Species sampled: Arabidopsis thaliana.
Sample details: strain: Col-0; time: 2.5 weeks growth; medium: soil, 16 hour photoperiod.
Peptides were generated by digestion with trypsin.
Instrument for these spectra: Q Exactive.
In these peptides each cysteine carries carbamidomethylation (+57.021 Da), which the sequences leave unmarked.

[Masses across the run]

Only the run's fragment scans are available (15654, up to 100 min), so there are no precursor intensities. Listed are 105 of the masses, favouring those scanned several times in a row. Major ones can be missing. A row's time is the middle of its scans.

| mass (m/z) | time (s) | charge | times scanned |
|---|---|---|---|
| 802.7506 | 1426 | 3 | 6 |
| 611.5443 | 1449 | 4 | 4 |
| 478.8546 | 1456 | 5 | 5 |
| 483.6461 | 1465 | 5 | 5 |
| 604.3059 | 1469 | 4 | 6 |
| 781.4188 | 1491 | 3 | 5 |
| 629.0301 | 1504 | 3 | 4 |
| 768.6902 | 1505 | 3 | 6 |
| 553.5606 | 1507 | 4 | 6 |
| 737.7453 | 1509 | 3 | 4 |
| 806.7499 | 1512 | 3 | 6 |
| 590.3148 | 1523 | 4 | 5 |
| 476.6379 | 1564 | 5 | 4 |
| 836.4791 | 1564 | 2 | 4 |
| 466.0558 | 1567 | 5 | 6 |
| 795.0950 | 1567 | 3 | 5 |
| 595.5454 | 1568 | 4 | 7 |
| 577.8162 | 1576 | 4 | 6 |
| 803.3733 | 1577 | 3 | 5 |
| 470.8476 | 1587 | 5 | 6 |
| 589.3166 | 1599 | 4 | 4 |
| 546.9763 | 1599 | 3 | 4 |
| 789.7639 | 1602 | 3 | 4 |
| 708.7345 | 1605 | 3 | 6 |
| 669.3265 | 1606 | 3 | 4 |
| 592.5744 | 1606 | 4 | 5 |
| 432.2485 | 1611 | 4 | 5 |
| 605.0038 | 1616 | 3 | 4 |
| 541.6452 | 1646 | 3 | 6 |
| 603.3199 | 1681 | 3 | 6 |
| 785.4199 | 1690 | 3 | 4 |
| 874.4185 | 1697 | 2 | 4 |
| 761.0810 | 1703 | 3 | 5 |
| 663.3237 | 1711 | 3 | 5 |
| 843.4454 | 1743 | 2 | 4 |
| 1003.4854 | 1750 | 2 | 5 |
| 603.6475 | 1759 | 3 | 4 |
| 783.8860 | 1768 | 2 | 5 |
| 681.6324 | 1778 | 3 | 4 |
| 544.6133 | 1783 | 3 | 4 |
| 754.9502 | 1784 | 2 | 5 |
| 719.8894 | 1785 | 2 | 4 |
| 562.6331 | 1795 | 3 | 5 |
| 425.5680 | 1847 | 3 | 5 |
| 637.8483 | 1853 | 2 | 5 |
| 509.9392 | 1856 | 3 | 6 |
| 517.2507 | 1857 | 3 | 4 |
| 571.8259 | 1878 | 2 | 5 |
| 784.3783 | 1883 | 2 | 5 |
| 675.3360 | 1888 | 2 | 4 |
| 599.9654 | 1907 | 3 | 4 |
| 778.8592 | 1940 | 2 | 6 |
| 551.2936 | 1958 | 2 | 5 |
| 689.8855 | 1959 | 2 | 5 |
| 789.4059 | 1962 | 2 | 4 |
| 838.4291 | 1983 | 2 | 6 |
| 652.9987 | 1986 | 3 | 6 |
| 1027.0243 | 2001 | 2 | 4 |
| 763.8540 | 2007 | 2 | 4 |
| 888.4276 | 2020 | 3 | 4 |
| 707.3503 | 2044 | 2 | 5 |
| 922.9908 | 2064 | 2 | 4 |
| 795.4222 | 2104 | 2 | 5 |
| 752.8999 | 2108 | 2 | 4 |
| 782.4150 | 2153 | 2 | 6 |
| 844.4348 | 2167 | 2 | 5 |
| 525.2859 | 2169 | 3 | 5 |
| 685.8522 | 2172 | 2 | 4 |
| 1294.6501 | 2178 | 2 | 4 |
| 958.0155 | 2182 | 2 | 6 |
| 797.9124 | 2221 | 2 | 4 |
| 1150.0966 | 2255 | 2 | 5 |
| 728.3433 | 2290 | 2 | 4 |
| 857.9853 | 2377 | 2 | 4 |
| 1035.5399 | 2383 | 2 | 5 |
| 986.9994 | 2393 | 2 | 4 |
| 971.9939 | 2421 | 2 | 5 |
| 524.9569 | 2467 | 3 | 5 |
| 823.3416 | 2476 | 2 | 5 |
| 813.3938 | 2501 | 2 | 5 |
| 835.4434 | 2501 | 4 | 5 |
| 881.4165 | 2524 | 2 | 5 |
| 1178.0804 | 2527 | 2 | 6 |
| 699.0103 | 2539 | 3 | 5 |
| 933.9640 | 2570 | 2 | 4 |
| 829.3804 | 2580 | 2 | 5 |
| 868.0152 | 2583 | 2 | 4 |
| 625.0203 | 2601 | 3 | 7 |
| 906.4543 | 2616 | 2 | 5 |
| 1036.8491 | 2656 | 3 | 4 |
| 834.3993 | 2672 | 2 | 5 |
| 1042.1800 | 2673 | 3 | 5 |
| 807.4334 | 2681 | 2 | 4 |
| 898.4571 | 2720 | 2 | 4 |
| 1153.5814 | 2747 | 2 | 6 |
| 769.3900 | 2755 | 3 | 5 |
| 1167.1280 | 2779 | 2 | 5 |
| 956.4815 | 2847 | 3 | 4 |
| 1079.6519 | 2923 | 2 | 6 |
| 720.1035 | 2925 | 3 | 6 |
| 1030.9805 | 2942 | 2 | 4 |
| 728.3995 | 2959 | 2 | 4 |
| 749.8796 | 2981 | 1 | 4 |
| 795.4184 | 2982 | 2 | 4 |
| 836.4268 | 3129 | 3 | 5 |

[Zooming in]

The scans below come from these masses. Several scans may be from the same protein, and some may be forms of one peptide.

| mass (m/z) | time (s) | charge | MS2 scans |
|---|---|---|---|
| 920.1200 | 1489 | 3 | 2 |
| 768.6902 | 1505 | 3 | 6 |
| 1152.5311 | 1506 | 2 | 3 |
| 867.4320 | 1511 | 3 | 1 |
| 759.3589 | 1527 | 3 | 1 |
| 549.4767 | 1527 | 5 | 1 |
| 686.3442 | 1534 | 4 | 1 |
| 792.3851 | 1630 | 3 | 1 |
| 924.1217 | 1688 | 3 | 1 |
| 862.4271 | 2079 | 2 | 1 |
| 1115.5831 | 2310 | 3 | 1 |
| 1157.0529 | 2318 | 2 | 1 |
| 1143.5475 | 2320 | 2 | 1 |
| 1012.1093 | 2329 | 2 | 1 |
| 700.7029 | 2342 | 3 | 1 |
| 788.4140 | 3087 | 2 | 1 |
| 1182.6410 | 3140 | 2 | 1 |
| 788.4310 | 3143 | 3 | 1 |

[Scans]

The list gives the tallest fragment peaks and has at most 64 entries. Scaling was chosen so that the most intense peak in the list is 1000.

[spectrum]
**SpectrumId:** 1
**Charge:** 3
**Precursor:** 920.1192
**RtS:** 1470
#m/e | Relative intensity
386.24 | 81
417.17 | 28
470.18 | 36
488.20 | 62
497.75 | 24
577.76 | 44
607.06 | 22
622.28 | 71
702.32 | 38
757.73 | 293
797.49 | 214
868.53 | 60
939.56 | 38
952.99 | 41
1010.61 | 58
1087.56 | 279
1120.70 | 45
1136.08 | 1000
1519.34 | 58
Ions assigned: 386.24 -> y4, 797.49 -> y8, 868.53 -> y9, 939.56 -> y10, 1010.61 -> y11, 952.99 -> y21²⁺, 1087.56 -> y24²⁺, 1136.08 -> y25²⁺, 488.20 -> b5, 470.18 -> b5-H2O
Leading candidate: AAEDTPPATASSDSSSTTAAAAP(+15.99)AKVPAAK (0.35); or anything else (0.65)
From: Photosystem I reaction center subunit IV B, chloroplastic (PSAE2, Q9S714), if the peptide is right

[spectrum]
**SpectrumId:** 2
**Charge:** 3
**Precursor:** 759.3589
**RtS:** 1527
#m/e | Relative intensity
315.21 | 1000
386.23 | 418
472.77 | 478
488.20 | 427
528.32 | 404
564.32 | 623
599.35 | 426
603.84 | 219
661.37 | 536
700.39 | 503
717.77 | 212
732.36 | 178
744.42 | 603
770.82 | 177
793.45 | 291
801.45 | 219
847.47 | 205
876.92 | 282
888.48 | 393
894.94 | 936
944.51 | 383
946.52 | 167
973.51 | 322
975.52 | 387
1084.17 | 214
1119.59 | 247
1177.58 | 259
Ions assigned: 315.21 -> y3, 528.32 -> y6, 599.35 -> y7, 700.39 -> y8, 801.45 -> y9, 888.48 -> y10, 975.52 -> y11, 1177.58 -> y13, 894.94 -> y20²⁺, 488.20 -> b5
Leading candidate: AAEDTPPATASSDSSSTTAAAAPAK (0.90)
From: Photosystem I reaction center subunit IV B, chloroplastic (PSAE2, Q9S714)

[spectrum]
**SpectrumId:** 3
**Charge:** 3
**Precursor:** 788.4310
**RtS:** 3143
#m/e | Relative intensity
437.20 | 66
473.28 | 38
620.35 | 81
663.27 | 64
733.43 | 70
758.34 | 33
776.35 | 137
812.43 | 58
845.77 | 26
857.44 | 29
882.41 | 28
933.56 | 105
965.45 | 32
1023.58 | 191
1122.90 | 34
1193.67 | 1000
Ions assigned: 473.28 -> y4, 620.35 -> y5, 733.43 -> y6, 933.56 -> y8, 1193.67 -> y10, 663.27 -> b6, 776.35 -> b7, 758.34 -> b7-H2O
Leading candidate: DM(+15.99)TALDIPVVVPYSILFNLAR (0.90)
From: Probable desiccation-related protein LEA14 (LEA14, O03983)

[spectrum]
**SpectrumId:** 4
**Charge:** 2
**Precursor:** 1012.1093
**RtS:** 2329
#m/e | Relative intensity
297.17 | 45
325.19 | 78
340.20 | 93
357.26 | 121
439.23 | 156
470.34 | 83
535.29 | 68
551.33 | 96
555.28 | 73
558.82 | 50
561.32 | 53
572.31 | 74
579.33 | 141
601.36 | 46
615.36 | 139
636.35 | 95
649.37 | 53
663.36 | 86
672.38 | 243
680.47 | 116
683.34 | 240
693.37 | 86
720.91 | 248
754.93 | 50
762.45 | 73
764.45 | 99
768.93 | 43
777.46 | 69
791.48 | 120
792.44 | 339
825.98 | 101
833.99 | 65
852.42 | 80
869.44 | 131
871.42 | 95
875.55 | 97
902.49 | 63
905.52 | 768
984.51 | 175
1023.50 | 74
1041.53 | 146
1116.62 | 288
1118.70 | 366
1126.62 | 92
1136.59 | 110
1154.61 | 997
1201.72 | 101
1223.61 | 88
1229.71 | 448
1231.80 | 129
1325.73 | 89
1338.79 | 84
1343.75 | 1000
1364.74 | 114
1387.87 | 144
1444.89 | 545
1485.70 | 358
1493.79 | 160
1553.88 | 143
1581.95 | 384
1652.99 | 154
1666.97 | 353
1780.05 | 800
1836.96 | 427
Ions assigned: 470.34 -> y4, 680.47 -> y6, 1118.70 -> y10, 1231.80 -> y11, 1387.87 -> y13, 1444.89 -> y14, 1581.95 -> y15, 791.48 -> y15²⁺, 1652.99 -> y16, 579.33 -> b6, 636.35 -> b7, 693.37 -> b8, 792.44 -> b9, 905.52 -> b10, 1116.62 -> b12, 558.82 -> b12²⁺, 1229.71 -> b13, 615.36 -> b13²⁺, 1343.75 -> b14, 672.38 -> b14²⁺, 720.91 -> b15²⁺, 1553.88 -> b16, 777.46 -> b16²⁺, 1666.97 -> b17, 833.99 -> b17²⁺, 1780.05 -> b18, 551.33 -> y10-NH3²⁺, 561.32 -> b6-H2O, 1325.73 -> b14-H2O, 663.36 -> b14-H2O²⁺, 768.93 -> b16-NH3²⁺, 764.45 -> a9, 439.23 -> int PNIN, 649.37 -> int PNINPI
Leading candidate: GVTIAHGGVLPNINPILLPK (0.99)
From: Probable histone H2A.4 (At5g02560, Q9LZ46)
Likely co-fragmented peptide: KAEAGGDELLGLPLESQQPA (2+, m/z 1012.03): 869.44 -> y8, 871.42 -> b9, 984.51 -> b10, 1041.53 -> b11, 1154.61 -> b12, 1493.79 -> b15

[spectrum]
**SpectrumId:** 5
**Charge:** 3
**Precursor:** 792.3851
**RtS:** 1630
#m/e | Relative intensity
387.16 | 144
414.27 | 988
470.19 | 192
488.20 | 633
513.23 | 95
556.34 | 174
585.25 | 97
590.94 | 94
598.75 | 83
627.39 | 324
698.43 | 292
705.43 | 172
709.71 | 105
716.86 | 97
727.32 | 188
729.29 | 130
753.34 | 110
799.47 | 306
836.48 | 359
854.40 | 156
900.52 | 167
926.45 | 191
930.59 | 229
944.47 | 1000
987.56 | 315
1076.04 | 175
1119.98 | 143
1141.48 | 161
Compared with scan 2, this peptide measures about 99.08 Da heavier. Recurring here: scan 2's b5. Shifted by that mass: that scan's y6 to 627.39 (y7 here), y7 to 698.43 (y8 here), y8 to 799.47 (y9 here), y9 to 900.52 (y10 here), y10 to 987.56 (y11 here).
Ions assigned: 414.27 -> y4, 556.34 -> y6, 627.39 -> y7, 698.43 -> y8, 799.47 -> y9, 900.52 -> y10, 987.56 -> y11, 944.47 -> y21²⁺, 488.20 -> b5, 585.25 -> b6, 753.34 -> b8, 854.40 -> b9, 716.86 -> y16-H2O²⁺, 470.19 -> b5-H2O
Leading candidate: AAEDTPPATASSDSSSTTAAAAPAKV (0.90)
From: Photosystem I reaction center subunit IV B, chloroplastic (PSAE2, Q9S714)

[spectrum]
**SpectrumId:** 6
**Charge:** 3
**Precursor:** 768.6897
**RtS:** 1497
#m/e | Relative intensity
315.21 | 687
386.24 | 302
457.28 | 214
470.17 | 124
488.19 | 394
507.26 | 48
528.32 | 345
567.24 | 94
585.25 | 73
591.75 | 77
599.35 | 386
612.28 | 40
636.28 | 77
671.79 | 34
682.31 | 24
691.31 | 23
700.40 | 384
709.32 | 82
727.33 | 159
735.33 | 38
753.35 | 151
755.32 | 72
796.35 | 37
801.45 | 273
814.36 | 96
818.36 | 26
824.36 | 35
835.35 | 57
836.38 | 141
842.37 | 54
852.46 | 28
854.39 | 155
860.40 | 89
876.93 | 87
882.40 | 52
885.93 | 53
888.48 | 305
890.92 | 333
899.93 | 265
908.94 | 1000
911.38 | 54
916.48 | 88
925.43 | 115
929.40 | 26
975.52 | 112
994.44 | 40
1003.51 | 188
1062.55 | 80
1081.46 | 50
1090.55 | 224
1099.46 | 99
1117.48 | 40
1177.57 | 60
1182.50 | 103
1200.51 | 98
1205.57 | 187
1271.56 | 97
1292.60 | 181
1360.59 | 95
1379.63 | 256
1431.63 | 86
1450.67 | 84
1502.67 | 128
Ions assigned: 315.21 -> y3, 386.24 -> y4, 457.28 -> y5, 528.32 -> y6, 599.35 -> y7, 700.40 -> y8, 801.45 -> y9, 888.48 -> y10, 1003.51 -> y11, 1090.55 -> y12, 1205.57 -> y13, 1292.60 -> y14, 1379.63 -> y15, 1450.67 -> y16, 860.40 -> y19²⁺, 908.94 -> y20²⁺, 488.19 -> b5, 585.25 -> b6, 682.31 -> b7, 753.35 -> b8, 854.39 -> b9, 925.43 -> b10, 899.93 -> y20-H2O²⁺, 567.24 -> b6-H2O, 735.33 -> b8-H2O, 836.38 -> b9-H2O, 994.44 -> b11-H2O, 1081.46 -> b12-H2O
Leading candidate: AAEDTPPATASSDSS(+27.99)STTAAAAPAK (0.50); or AAEDTPPATASSDSSS(+27.99)TTAAAAPAK (0.15); or AAEDTPPATASSDS(+27.99)SSTTAAAAPAK (0.15); or AAEDTPPATASS(+27.99)DSSSTTAAAAPAK (0.10)
The fragments leave the site open.
From: Photosystem I reaction center subunit IV B, chloroplastic (PSAE2, Q9S714)

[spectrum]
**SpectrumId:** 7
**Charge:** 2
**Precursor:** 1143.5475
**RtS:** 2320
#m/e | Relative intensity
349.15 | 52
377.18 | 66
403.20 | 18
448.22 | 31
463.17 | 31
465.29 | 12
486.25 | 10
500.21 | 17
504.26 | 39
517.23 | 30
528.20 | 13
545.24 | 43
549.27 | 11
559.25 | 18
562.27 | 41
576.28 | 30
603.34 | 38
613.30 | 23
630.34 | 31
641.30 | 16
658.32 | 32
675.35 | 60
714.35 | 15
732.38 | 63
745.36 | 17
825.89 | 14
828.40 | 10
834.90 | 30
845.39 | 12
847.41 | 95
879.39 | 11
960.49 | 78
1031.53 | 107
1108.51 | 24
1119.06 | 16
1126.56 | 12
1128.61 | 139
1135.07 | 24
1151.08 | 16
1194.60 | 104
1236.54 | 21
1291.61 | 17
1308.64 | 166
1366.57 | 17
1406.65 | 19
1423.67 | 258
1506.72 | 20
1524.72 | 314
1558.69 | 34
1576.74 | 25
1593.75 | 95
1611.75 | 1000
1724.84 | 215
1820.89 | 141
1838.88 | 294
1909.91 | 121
Ions assigned: 603.34 -> y5, 732.38 -> y6, 847.41 -> y7, 960.49 -> y8, 1031.53 -> y9, 1194.60 -> y10, 1308.64 -> y11, 1423.67 -> y12, 1524.72 -> y13, 1611.75 -> y14, 1724.84 -> y15, 1838.88 -> y16, 1909.91 -> y17, 377.18 -> b3, 448.22 -> b4, 562.27 -> b5, 675.35 -> b6, 486.25 -> y4-H2O, 1291.61 -> y11-NH3, 1406.65 -> y12-NH3, 1506.72 -> y13-H2O, 1593.75 -> y14-H2O, 545.24 -> b5-NH3, 658.32 -> b6-NH3, 745.36 -> b7-NH3
Leading candidate: VNYANISTN(+0.98)NYALDEVEEVK (0.98)
From: Photosystem I reaction center subunit IV B, chloroplastic (PSAE2, Q9S714)

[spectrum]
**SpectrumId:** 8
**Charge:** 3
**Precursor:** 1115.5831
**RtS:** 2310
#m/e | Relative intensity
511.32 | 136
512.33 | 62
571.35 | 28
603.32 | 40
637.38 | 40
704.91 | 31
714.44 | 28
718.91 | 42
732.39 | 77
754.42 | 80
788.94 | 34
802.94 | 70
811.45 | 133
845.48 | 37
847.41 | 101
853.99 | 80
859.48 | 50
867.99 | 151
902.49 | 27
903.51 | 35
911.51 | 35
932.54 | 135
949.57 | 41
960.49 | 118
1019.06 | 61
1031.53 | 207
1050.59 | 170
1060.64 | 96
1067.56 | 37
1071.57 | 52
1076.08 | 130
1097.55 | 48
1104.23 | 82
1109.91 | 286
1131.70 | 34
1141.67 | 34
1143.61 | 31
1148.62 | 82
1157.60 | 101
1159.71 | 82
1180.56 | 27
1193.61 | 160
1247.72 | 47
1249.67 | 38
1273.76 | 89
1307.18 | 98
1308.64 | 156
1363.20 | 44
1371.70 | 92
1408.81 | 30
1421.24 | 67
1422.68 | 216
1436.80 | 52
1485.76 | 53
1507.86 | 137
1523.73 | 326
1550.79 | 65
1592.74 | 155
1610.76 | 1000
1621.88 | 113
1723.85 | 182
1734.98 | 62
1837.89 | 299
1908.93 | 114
Compared with scan 7, the neutral mass is about 1058.65 Da heavier. The peaks in common include that scan's y6, y7, y8, y9 and y11.
Ions assigned: 732.39 -> y6, 847.41 -> y7, 960.49 -> y8, 1031.53 -> y9, 1308.64 -> y11, 1422.68 -> y12, 1523.73 -> y13, 1610.76 -> y14, 1723.85 -> y15, 1837.89 -> y16, 1908.93 -> y17, 932.54 -> b8, 1060.64 -> b9, 1159.71 -> b10, 1273.76 -> b11, 637.38 -> b11²⁺, 1436.80 -> b12, 718.91 -> b12²⁺, 1507.86 -> b13, 754.42 -> b13²⁺, 1621.88 -> b14, 811.45 -> b14²⁺, 1734.98 -> b15, 867.99 -> b15²⁺, 911.51 -> b16²⁺, 1019.06 -> b18²⁺, 1076.08 -> b19²⁺, 1157.60 -> b20²⁺, 1249.67 -> b22²⁺, 1307.18 -> b23²⁺, 1371.70 -> b24²⁺, 1421.24 -> b25²⁺, 1485.76 -> b26²⁺, 1592.74 -> y14-H2O, 571.35 -> b10-H2O²⁺, 802.94 -> b14-NH3²⁺, 859.48 -> b15-NH3²⁺, 1067.56 -> b19-NH3²⁺, 1363.20 -> b24-NH3²⁺, 1408.81 -> a12, 1109.91 -> prec-NH3³⁺
Leading candidate: YPVVVRFAKVNYANISTNNYALDEVEEVK (0.99)
From: Photosystem I reaction center subunit IV B, chloroplastic (PSAE2, Q9S714)

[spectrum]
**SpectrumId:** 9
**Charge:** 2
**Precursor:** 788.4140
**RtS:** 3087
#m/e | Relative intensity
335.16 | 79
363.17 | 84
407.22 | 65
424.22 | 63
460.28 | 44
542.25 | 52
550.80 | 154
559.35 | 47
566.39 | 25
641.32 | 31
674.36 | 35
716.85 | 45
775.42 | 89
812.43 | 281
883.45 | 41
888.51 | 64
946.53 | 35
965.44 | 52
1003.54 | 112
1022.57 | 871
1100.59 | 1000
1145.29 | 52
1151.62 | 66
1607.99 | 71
Ions assigned: none made
Leading candidate: unknown

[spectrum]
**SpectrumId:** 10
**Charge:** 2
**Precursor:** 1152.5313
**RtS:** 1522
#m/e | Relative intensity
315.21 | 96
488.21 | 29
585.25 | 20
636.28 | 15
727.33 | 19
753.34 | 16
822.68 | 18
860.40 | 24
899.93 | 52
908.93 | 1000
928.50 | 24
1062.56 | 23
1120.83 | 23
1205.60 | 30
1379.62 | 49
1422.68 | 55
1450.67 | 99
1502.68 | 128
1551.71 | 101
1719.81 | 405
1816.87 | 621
Ions assigned: 315.21 -> y3, 1062.56 -> y12, 1379.62 -> y15, 1450.67 -> y16, 1551.71 -> y17, 1719.81 -> y19, 860.40 -> y19²⁺, 1816.87 -> y20, 908.93 -> y20²⁺, 488.21 -> b5, 585.25 -> b6, 753.34 -> b8, 899.93 -> y20-H2O²⁺
Leading candidate: AAEDTPPATAS(+27.99)SDSSSTTAAAAPAK (0.15); or AAEDTPPATASS(+27.99)DSSSTTAAAAPAK (0.15); or anything else (0.70)
The fragments leave the site open.
From: Photosystem I reaction center subunit IV B, chloroplastic (PSAE2, Q9S714), if the peptide is right

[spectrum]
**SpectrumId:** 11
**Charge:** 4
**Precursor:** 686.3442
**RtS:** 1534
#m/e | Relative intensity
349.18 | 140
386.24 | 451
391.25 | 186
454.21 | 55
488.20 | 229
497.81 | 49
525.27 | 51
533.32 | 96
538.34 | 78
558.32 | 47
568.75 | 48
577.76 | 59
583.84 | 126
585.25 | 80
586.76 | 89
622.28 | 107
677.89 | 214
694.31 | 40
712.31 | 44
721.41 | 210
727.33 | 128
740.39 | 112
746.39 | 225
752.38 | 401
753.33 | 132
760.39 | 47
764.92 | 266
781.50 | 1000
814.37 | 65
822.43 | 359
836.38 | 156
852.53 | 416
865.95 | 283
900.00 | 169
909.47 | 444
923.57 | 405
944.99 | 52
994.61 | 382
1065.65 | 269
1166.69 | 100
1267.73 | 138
Compared with scan 5, the neutral mass is about 367.21 Da heavier. Recurring here: scan 5's b5, b6 and b8. Moved by the same mass: scan 5's y4 to 781.50 (y8 here), y6 to 923.57 (y10 here), y7 to 994.61 (y11 here), y8 to 1065.65 (y12 here), y9 to 1166.69 (y13 here).
Ions assigned: 386.24 -> y4, 781.50 -> y8, 391.25 -> y8²⁺, 852.53 -> y9, 923.57 -> y10, 994.61 -> y11, 497.81 -> y11²⁺, 1065.65 -> y12, 533.32 -> y12²⁺, 1166.69 -> y13, 583.84 -> y13²⁺, 1267.73 -> y14, 677.89 -> y15²⁺, 721.41 -> y16²⁺, 764.92 -> y17²⁺, 822.43 -> y18²⁺, 865.95 -> y19²⁺, 909.47 -> y20²⁺, 944.99 -> y21²⁺, 752.38 -> y25³⁺, 488.20 -> b5, 585.25 -> b6, 753.33 -> b8, 836.38 -> b9-H2O, 525.27 -> int PPATAS
Leading candidate: AAEDTPPATASSDSSSTTAAAAPAKVPAAK (0.99)
From: Photosystem I reaction center subunit IV B, chloroplastic (PSAE2, Q9S714)

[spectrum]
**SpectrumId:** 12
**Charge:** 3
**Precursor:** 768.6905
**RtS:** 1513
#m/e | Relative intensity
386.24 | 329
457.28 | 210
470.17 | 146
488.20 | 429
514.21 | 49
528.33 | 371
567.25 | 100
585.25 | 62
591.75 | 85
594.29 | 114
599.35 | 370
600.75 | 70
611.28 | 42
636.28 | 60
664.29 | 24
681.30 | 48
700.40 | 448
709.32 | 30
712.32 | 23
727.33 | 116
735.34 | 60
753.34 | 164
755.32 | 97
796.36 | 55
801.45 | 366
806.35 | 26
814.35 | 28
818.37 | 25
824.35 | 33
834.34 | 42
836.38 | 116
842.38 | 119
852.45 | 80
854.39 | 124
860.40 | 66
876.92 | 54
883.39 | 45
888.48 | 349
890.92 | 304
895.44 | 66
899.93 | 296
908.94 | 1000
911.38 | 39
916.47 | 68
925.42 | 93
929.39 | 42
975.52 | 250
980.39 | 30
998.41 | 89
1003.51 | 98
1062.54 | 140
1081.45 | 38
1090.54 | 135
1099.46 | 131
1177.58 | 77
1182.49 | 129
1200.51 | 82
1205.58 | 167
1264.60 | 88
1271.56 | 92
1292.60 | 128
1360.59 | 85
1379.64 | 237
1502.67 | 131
Ions assigned: 386.24 -> y4, 457.28 -> y5, 599.35 -> y7, 700.40 -> y8, 801.45 -> y9, 888.48 -> y10, 975.52 -> y11, 1062.54 -> y12, 1177.58 -> y13, 1292.60 -> y14, 1379.64 -> y15, 860.40 -> y19²⁺, 908.94 -> y20²⁺, 488.20 -> b5, 585.25 -> b6, 753.34 -> b8, 854.39 -> b9, 925.42 -> b10, 899.93 -> y20-H2O²⁺, 567.25 -> b6-H2O, 664.29 -> b7-H2O, 735.34 -> b8-H2O, 836.38 -> b9-H2O
Leading candidate: AAEDTPPATASS(+27.99)DSSSTTAAAAPAK (0.30); or AAEDTPPATASSDS(+27.99)SSTTAAAAPAK (0.25); or AAEDTPPATASSDSS(+27.99)STTAAAAPAK (0.15); or AAEDTPPATAS(+27.99)SDSSSTTAAAAPAK (0.10); or anything else (0.20)
The fragments leave the site open.
From: Photosystem I reaction center subunit IV B, chloroplastic (PSAE2, Q9S714)

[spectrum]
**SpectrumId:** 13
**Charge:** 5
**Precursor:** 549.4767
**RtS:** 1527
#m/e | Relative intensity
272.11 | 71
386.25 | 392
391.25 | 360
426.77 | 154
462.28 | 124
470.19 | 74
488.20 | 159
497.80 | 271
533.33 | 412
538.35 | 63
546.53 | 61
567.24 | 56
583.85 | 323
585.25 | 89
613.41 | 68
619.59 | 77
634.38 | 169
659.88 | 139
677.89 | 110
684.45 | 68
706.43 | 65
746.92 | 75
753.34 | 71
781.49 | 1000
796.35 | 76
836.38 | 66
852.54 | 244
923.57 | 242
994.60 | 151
Ions assigned: 613.41 -> y6, 684.45 -> y7, 781.49 -> y8, 391.25 -> y8²⁺, 852.54 -> y9, 426.77 -> y9²⁺, 923.57 -> y10, 462.28 -> y10²⁺, 994.60 -> y11, 497.80 -> y11²⁺, 533.33 -> y12²⁺, 583.85 -> y13²⁺, 634.38 -> y14²⁺, 677.89 -> y15²⁺, 488.20 -> b5, 585.25 -> b6, 753.34 -> b8, 470.19 -> b5-H2O, 567.24 -> b6-H2O, 836.38 -> b9-H2O
Leading candidate: AAEDTPPATASSDSSSTTAAAAPAKVPAAK picked at isotope +1 (0.90)
From: Photosystem I reaction center subunit IV B, chloroplastic (PSAE2, Q9S714)

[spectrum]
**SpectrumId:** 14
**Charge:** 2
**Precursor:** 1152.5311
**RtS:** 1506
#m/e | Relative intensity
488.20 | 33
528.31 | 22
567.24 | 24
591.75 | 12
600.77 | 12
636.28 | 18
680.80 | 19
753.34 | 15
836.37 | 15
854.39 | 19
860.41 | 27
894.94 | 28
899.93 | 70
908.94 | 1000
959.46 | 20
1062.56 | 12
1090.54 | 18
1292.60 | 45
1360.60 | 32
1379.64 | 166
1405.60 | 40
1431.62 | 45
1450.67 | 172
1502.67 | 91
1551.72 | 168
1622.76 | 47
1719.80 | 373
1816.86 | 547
Ions assigned: 528.31 -> y6, 1090.54 -> y12, 1292.60 -> y14, 1379.64 -> y15, 1450.67 -> y16, 1551.72 -> y17, 1622.76 -> y18, 1719.80 -> y19, 860.41 -> y19²⁺, 1816.86 -> y20, 908.94 -> y20²⁺, 959.46 -> y21²⁺, 488.20 -> b5, 753.34 -> b8, 854.39 -> b9, 899.93 -> y20-H2O²⁺, 567.24 -> b6-H2O, 836.37 -> b9-H2O
Leading candidate: AAEDTPPATASSDS(+27.99)SSTTAAAAPAK (0.10); or AAEDTPPATASSDSS(+27.99)STTAAAAPAK (0.10); or AAEDTPPATASSDSSS(+27.99)TTAAAAPAK (0.10); or anything else (0.70)
The fragments leave the site open.
From: Photosystem I reaction center subunit IV B, chloroplastic (PSAE2, Q9S714), if the peptide is right

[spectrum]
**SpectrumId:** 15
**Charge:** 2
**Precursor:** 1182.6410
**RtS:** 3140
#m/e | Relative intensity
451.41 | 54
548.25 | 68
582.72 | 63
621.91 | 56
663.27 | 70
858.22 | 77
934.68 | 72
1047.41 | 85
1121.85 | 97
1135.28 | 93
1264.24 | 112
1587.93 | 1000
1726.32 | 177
Ions assigned: 1587.93 -> y14, 548.25 -> b5, 663.27 -> b6
Leading candidate: DM(+15.99)TALDIPVVVPYSILFNLAR picked at isotope +1 (0.60); or anything else (0.40)
From: Probable desiccation-related protein LEA14 (LEA14, O03983), if the peptide is right

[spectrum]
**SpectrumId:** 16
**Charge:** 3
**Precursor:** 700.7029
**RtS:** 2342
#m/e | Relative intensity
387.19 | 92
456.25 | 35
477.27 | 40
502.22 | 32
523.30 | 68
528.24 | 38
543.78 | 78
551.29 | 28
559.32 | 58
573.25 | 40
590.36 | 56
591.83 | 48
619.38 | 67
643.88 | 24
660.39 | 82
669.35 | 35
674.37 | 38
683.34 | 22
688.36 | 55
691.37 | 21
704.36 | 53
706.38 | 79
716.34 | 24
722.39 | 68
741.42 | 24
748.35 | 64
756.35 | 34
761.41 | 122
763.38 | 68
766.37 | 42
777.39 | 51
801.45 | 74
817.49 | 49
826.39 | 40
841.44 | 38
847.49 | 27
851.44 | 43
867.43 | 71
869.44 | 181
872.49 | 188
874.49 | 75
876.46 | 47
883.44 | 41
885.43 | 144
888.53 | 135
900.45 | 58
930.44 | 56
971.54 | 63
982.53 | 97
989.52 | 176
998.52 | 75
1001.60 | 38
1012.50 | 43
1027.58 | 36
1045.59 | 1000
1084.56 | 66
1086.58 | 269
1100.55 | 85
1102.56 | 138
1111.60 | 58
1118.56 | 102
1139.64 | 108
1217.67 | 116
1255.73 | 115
Ions assigned: 477.27 -> y5, 847.49 -> y9, 1045.59 -> y11, 523.30 -> y11²⁺, 1255.73 -> y13, 387.19 -> b4, 502.22 -> b5, 573.25 -> b6, 1027.58 -> y11-H2O, 456.25 -> int PTSAV
Leading candidate: (+42.01)-SSAVDATGNPIPTSAVLTASAK (0.90)
From: NADH dehydrogenase [ubiquinone] 1 alpha subcomplex subunit 8-B (At5g18800, Q8LGE7)

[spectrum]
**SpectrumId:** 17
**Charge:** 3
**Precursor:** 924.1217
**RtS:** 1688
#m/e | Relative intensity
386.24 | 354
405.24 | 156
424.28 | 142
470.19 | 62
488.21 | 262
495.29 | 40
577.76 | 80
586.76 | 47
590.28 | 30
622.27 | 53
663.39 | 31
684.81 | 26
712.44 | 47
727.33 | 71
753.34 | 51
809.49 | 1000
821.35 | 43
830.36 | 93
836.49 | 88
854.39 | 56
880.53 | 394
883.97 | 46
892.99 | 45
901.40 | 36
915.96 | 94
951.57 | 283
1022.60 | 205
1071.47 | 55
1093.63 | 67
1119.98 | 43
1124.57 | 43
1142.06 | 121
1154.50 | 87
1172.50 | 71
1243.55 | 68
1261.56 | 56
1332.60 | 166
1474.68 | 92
Ions assigned: 386.24 -> y4, 712.44 -> y7, 809.49 -> y8, 405.24 -> y8²⁺, 880.53 -> y9, 951.57 -> y10, 1022.60 -> y11, 1093.63 -> y12, 1142.06 -> y25²⁺, 488.21 -> b5, 753.34 -> b8, 854.39 -> b9, 470.19 -> b5-H2O
Leading candidate: AAEDTPPATASSDSSSTTAAAAPAK(+27.99)VPAAK (0.40); or anything else (0.60)
From: Photosystem I reaction center subunit IV B, chloroplastic (PSAE2, Q9S714), if the peptide is right

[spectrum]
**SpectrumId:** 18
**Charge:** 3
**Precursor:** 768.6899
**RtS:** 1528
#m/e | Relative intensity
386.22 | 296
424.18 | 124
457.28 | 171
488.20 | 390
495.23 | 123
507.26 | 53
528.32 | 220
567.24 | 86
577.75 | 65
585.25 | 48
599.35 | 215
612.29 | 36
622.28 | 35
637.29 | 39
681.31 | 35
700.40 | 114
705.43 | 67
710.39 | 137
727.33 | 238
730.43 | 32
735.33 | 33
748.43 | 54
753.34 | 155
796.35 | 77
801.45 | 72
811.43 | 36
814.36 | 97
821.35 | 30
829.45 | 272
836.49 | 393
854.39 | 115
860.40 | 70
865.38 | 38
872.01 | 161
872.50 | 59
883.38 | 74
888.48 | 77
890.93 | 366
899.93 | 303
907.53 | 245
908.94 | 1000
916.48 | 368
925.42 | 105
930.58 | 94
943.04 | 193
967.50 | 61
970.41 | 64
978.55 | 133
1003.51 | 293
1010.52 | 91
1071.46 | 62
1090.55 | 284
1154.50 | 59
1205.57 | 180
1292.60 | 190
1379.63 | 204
Against scan 2, the neutral mass is about 27.99 Da heavier. The peaks in common include scan 2's b5, y6, y7 and y8. Moved by the same mass, divided by the ion's charge: scan 2's y9 to 829.45, y10 to 916.48, y11 to 1003.51, y13 to 1205.57, y20²⁺ to 908.94.
Ions assigned: 457.28 -> y5, 528.32 -> y6, 599.35 -> y7, 700.40 -> y8, 829.45 -> y9, 916.48 -> y10, 1003.51 -> y11, 1090.55 -> y12, 1205.57 -> y13, 1292.60 -> y14, 1379.63 -> y15, 860.40 -> y19²⁺, 908.94 -> y20²⁺, 488.20 -> b5, 585.25 -> b6, 753.34 -> b8, 854.39 -> b9, 925.42 -> b10, 811.43 -> y9-H2O, 681.31 -> y15-H2O²⁺, 899.93 -> y20-H2O²⁺, 567.24 -> b6-H2O, 735.33 -> b8-H2O
Leading candidate: AAEDTPPATASSDSSST(+27.99)TAAAAPAK (0.60); or AAEDTPPATASSDSSS(+27.99)TTAAAAPAK (0.20); or AAEDTPPATASSDSS(+27.99)STTAAAAPAK (0.05); or anything else (0.15)
The fragments leave the site open.
From: Photosystem I reaction center subunit IV B, chloroplastic (PSAE2, Q9S714)

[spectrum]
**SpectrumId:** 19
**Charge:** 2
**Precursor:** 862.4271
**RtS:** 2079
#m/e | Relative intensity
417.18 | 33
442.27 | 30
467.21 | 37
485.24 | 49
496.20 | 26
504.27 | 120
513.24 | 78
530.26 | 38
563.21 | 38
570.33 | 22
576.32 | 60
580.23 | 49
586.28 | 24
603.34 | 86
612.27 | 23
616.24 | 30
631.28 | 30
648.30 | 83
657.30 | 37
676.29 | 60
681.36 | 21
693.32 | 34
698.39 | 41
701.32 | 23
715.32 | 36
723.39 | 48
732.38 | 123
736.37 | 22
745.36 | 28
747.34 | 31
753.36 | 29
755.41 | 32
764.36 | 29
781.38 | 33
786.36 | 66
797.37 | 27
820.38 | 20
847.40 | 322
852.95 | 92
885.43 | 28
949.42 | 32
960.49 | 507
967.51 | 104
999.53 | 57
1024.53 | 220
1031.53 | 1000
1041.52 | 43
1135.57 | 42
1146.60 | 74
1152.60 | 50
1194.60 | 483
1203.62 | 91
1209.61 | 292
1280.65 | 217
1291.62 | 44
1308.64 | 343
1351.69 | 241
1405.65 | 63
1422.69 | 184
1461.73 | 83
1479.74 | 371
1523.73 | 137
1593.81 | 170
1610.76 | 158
Against scan 8, this peptide measures about 1620.89 Da lighter. Shared peaks include that scan's y6, y7, y8, y9, y11, y12, y13 and y14.
Ions assigned: 504.27 -> y4, 603.34 -> y5, 732.38 -> y6, 847.40 -> y7, 960.49 -> y8, 1031.53 -> y9, 1194.60 -> y10, 1308.64 -> y11, 1422.69 -> y12, 1523.73 -> y13, 1610.76 -> y14, 530.26 -> b5, 693.32 -> b6, 764.36 -> b7, 1291.62 -> y11-NH3, 1405.65 -> y12-NH3, 753.36 -> y13-H2O²⁺, 797.37 -> y14-NH3²⁺, 513.24 -> b5-NH3, 676.29 -> b6-NH3, 747.34 -> b7-NH3, 417.18 -> int STNN
Leading candidate: ISTNNYALDEVEEVK (0.99)
From: Photosystem I reaction center subunit IV B, chloroplastic (PSAE2, Q9S714)

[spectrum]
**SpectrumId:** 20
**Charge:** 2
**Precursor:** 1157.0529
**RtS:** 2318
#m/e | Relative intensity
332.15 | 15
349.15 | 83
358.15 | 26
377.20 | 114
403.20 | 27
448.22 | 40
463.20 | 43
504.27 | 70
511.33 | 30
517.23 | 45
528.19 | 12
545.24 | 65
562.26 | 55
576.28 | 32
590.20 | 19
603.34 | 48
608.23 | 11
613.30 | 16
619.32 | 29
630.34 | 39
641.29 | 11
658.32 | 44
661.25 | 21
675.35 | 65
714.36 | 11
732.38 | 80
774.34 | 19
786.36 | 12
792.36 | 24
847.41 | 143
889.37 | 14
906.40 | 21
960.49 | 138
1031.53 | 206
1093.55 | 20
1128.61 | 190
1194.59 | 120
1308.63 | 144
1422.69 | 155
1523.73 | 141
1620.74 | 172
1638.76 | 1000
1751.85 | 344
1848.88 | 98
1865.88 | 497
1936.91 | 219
Against scan 7, this peptide measures about 27.01 Da heavier. Shared peaks include scan 7's b6, y5, y6, y7, y8, y9, y10 and y11. Shifted by that mass: that scan's y14 to 1638.76, y15 to 1751.85, y16 to 1865.88, y17 to 1936.91.
Ions assigned: 504.27 -> y4, 603.34 -> y5, 732.38 -> y6, 847.41 -> y7, 960.49 -> y8, 1031.53 -> y9, 1194.59 -> y10, 1308.63 -> y11, 1422.69 -> y12, 1523.73 -> y13, 1638.76 -> y14, 1751.85 -> y15, 1865.88 -> y16, 1936.91 -> y17, 448.22 -> b4, 562.26 -> b5, 675.35 -> b6, 1620.74 -> y14-H2O, 1848.88 -> y16-NH3, 545.24 -> b5-NH3, 658.32 -> b6-NH3
Leading candidate: VNYANIS(+27.99)TNNYALDEVEEVK (0.90)
From: Photosystem I reaction center subunit IV B, chloroplastic (PSAE2, Q9S714)

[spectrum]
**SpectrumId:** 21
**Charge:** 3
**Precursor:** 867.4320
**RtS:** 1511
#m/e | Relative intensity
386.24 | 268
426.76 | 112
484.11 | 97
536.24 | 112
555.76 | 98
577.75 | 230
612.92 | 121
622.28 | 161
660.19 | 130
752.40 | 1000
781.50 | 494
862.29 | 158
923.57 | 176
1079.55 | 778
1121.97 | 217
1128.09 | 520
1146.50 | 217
Compared with scan 11, this peptide measures about 142.07 Da lighter. The peaks in common include that scan's y4, y8 and y10. Moved by the same mass, divided by the ion's charge: that scan's y11²⁺ to 426.76 (y9²⁺ here).
Ions assigned: 386.24 -> y4, 781.50 -> y8, 426.76 -> y9²⁺, 923.57 -> y10, 1079.55 -> y24²⁺, 1128.09 -> y25²⁺
Leading candidate: EDTPPATASSDSSSTTAAAAPAKVPAAK (0.60); or anything else (0.40)
From: Photosystem I reaction center subunit IV B, chloroplastic (PSAE2, Q9S714), if the peptide is right

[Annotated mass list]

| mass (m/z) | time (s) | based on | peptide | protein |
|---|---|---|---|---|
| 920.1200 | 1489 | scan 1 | AAEDTPPATASSDSSSTTAAAAP(+15.99)AKVPAAK (only a guess) | PSAE2, if the peptide is right |
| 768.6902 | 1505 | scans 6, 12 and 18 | AAEDTPPATASSDSSST(+27.99)TAAAAPAK (site uncertain) | PSAE2 |
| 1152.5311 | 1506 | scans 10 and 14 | AAEDTPPATAS(+27.99)SDSSSTTAAAAPAK (only a guess) | PSAE2, if the peptide is right |
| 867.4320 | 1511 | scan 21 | EDTPPATASSDSSSTTAAAAPAKVPAAK (uncertain) | PSAE2, if the peptide is right |
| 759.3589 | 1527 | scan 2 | AAEDTPPATASSDSSSTTAAAAPAK | PSAE2 |
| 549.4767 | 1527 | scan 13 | AAEDTPPATASSDSSSTTAAAAPAKVPAAK picked at isotope +1 | PSAE2 |
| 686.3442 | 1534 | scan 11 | AAEDTPPATASSDSSSTTAAAAPAKVPAAK | PSAE2 |
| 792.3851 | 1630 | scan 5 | AAEDTPPATASSDSSSTTAAAAPAKV | PSAE2 |
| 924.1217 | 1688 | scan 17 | AAEDTPPATASSDSSSTTAAAAPAK(+27.99)VPAAK (only a guess) | PSAE2, if the peptide is right |
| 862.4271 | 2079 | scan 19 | ISTNNYALDEVEEVK | PSAE2 |
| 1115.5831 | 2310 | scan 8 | YPVVVRFAKVNYANISTNNYALDEVEEVK | PSAE2 |
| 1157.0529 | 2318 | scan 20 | VNYANIS(+27.99)TNNYALDEVEEVK | PSAE2 |
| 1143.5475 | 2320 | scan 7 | VNYANISTN(+0.98)NYALDEVEEVK | PSAE2 |
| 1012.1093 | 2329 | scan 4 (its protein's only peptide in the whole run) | GVTIAHGGVLPNINPILLPK | At5g02560 (rests on one peptide) |
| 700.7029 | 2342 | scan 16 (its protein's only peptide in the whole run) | (+42.01)-SSAVDATGNPIPTSAVLTASAK | At5g18800 (rests on one peptide) |
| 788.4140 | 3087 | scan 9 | no label | - |
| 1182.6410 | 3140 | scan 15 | DM(+15.99)TALDIPVVVPYSILFNLAR picked at isotope +1 (uncertain) | LEA14, if the peptide is right |
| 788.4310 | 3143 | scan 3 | DM(+15.99)TALDIPVVVPYSILFNLAR | LEA14 |

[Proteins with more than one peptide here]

- Scans 2, 5, 6, 7, 8, 11, 12, 13, 18, 19 and 20: 6 peptides of Photosystem I reaction center subunit IV B, chloroplastic (PSAE2, Q9S714). These scans cover residues 47-76 and 117-145 of its 145 residues. Scans 1, 10, 14, 17 and 21 may belong here too.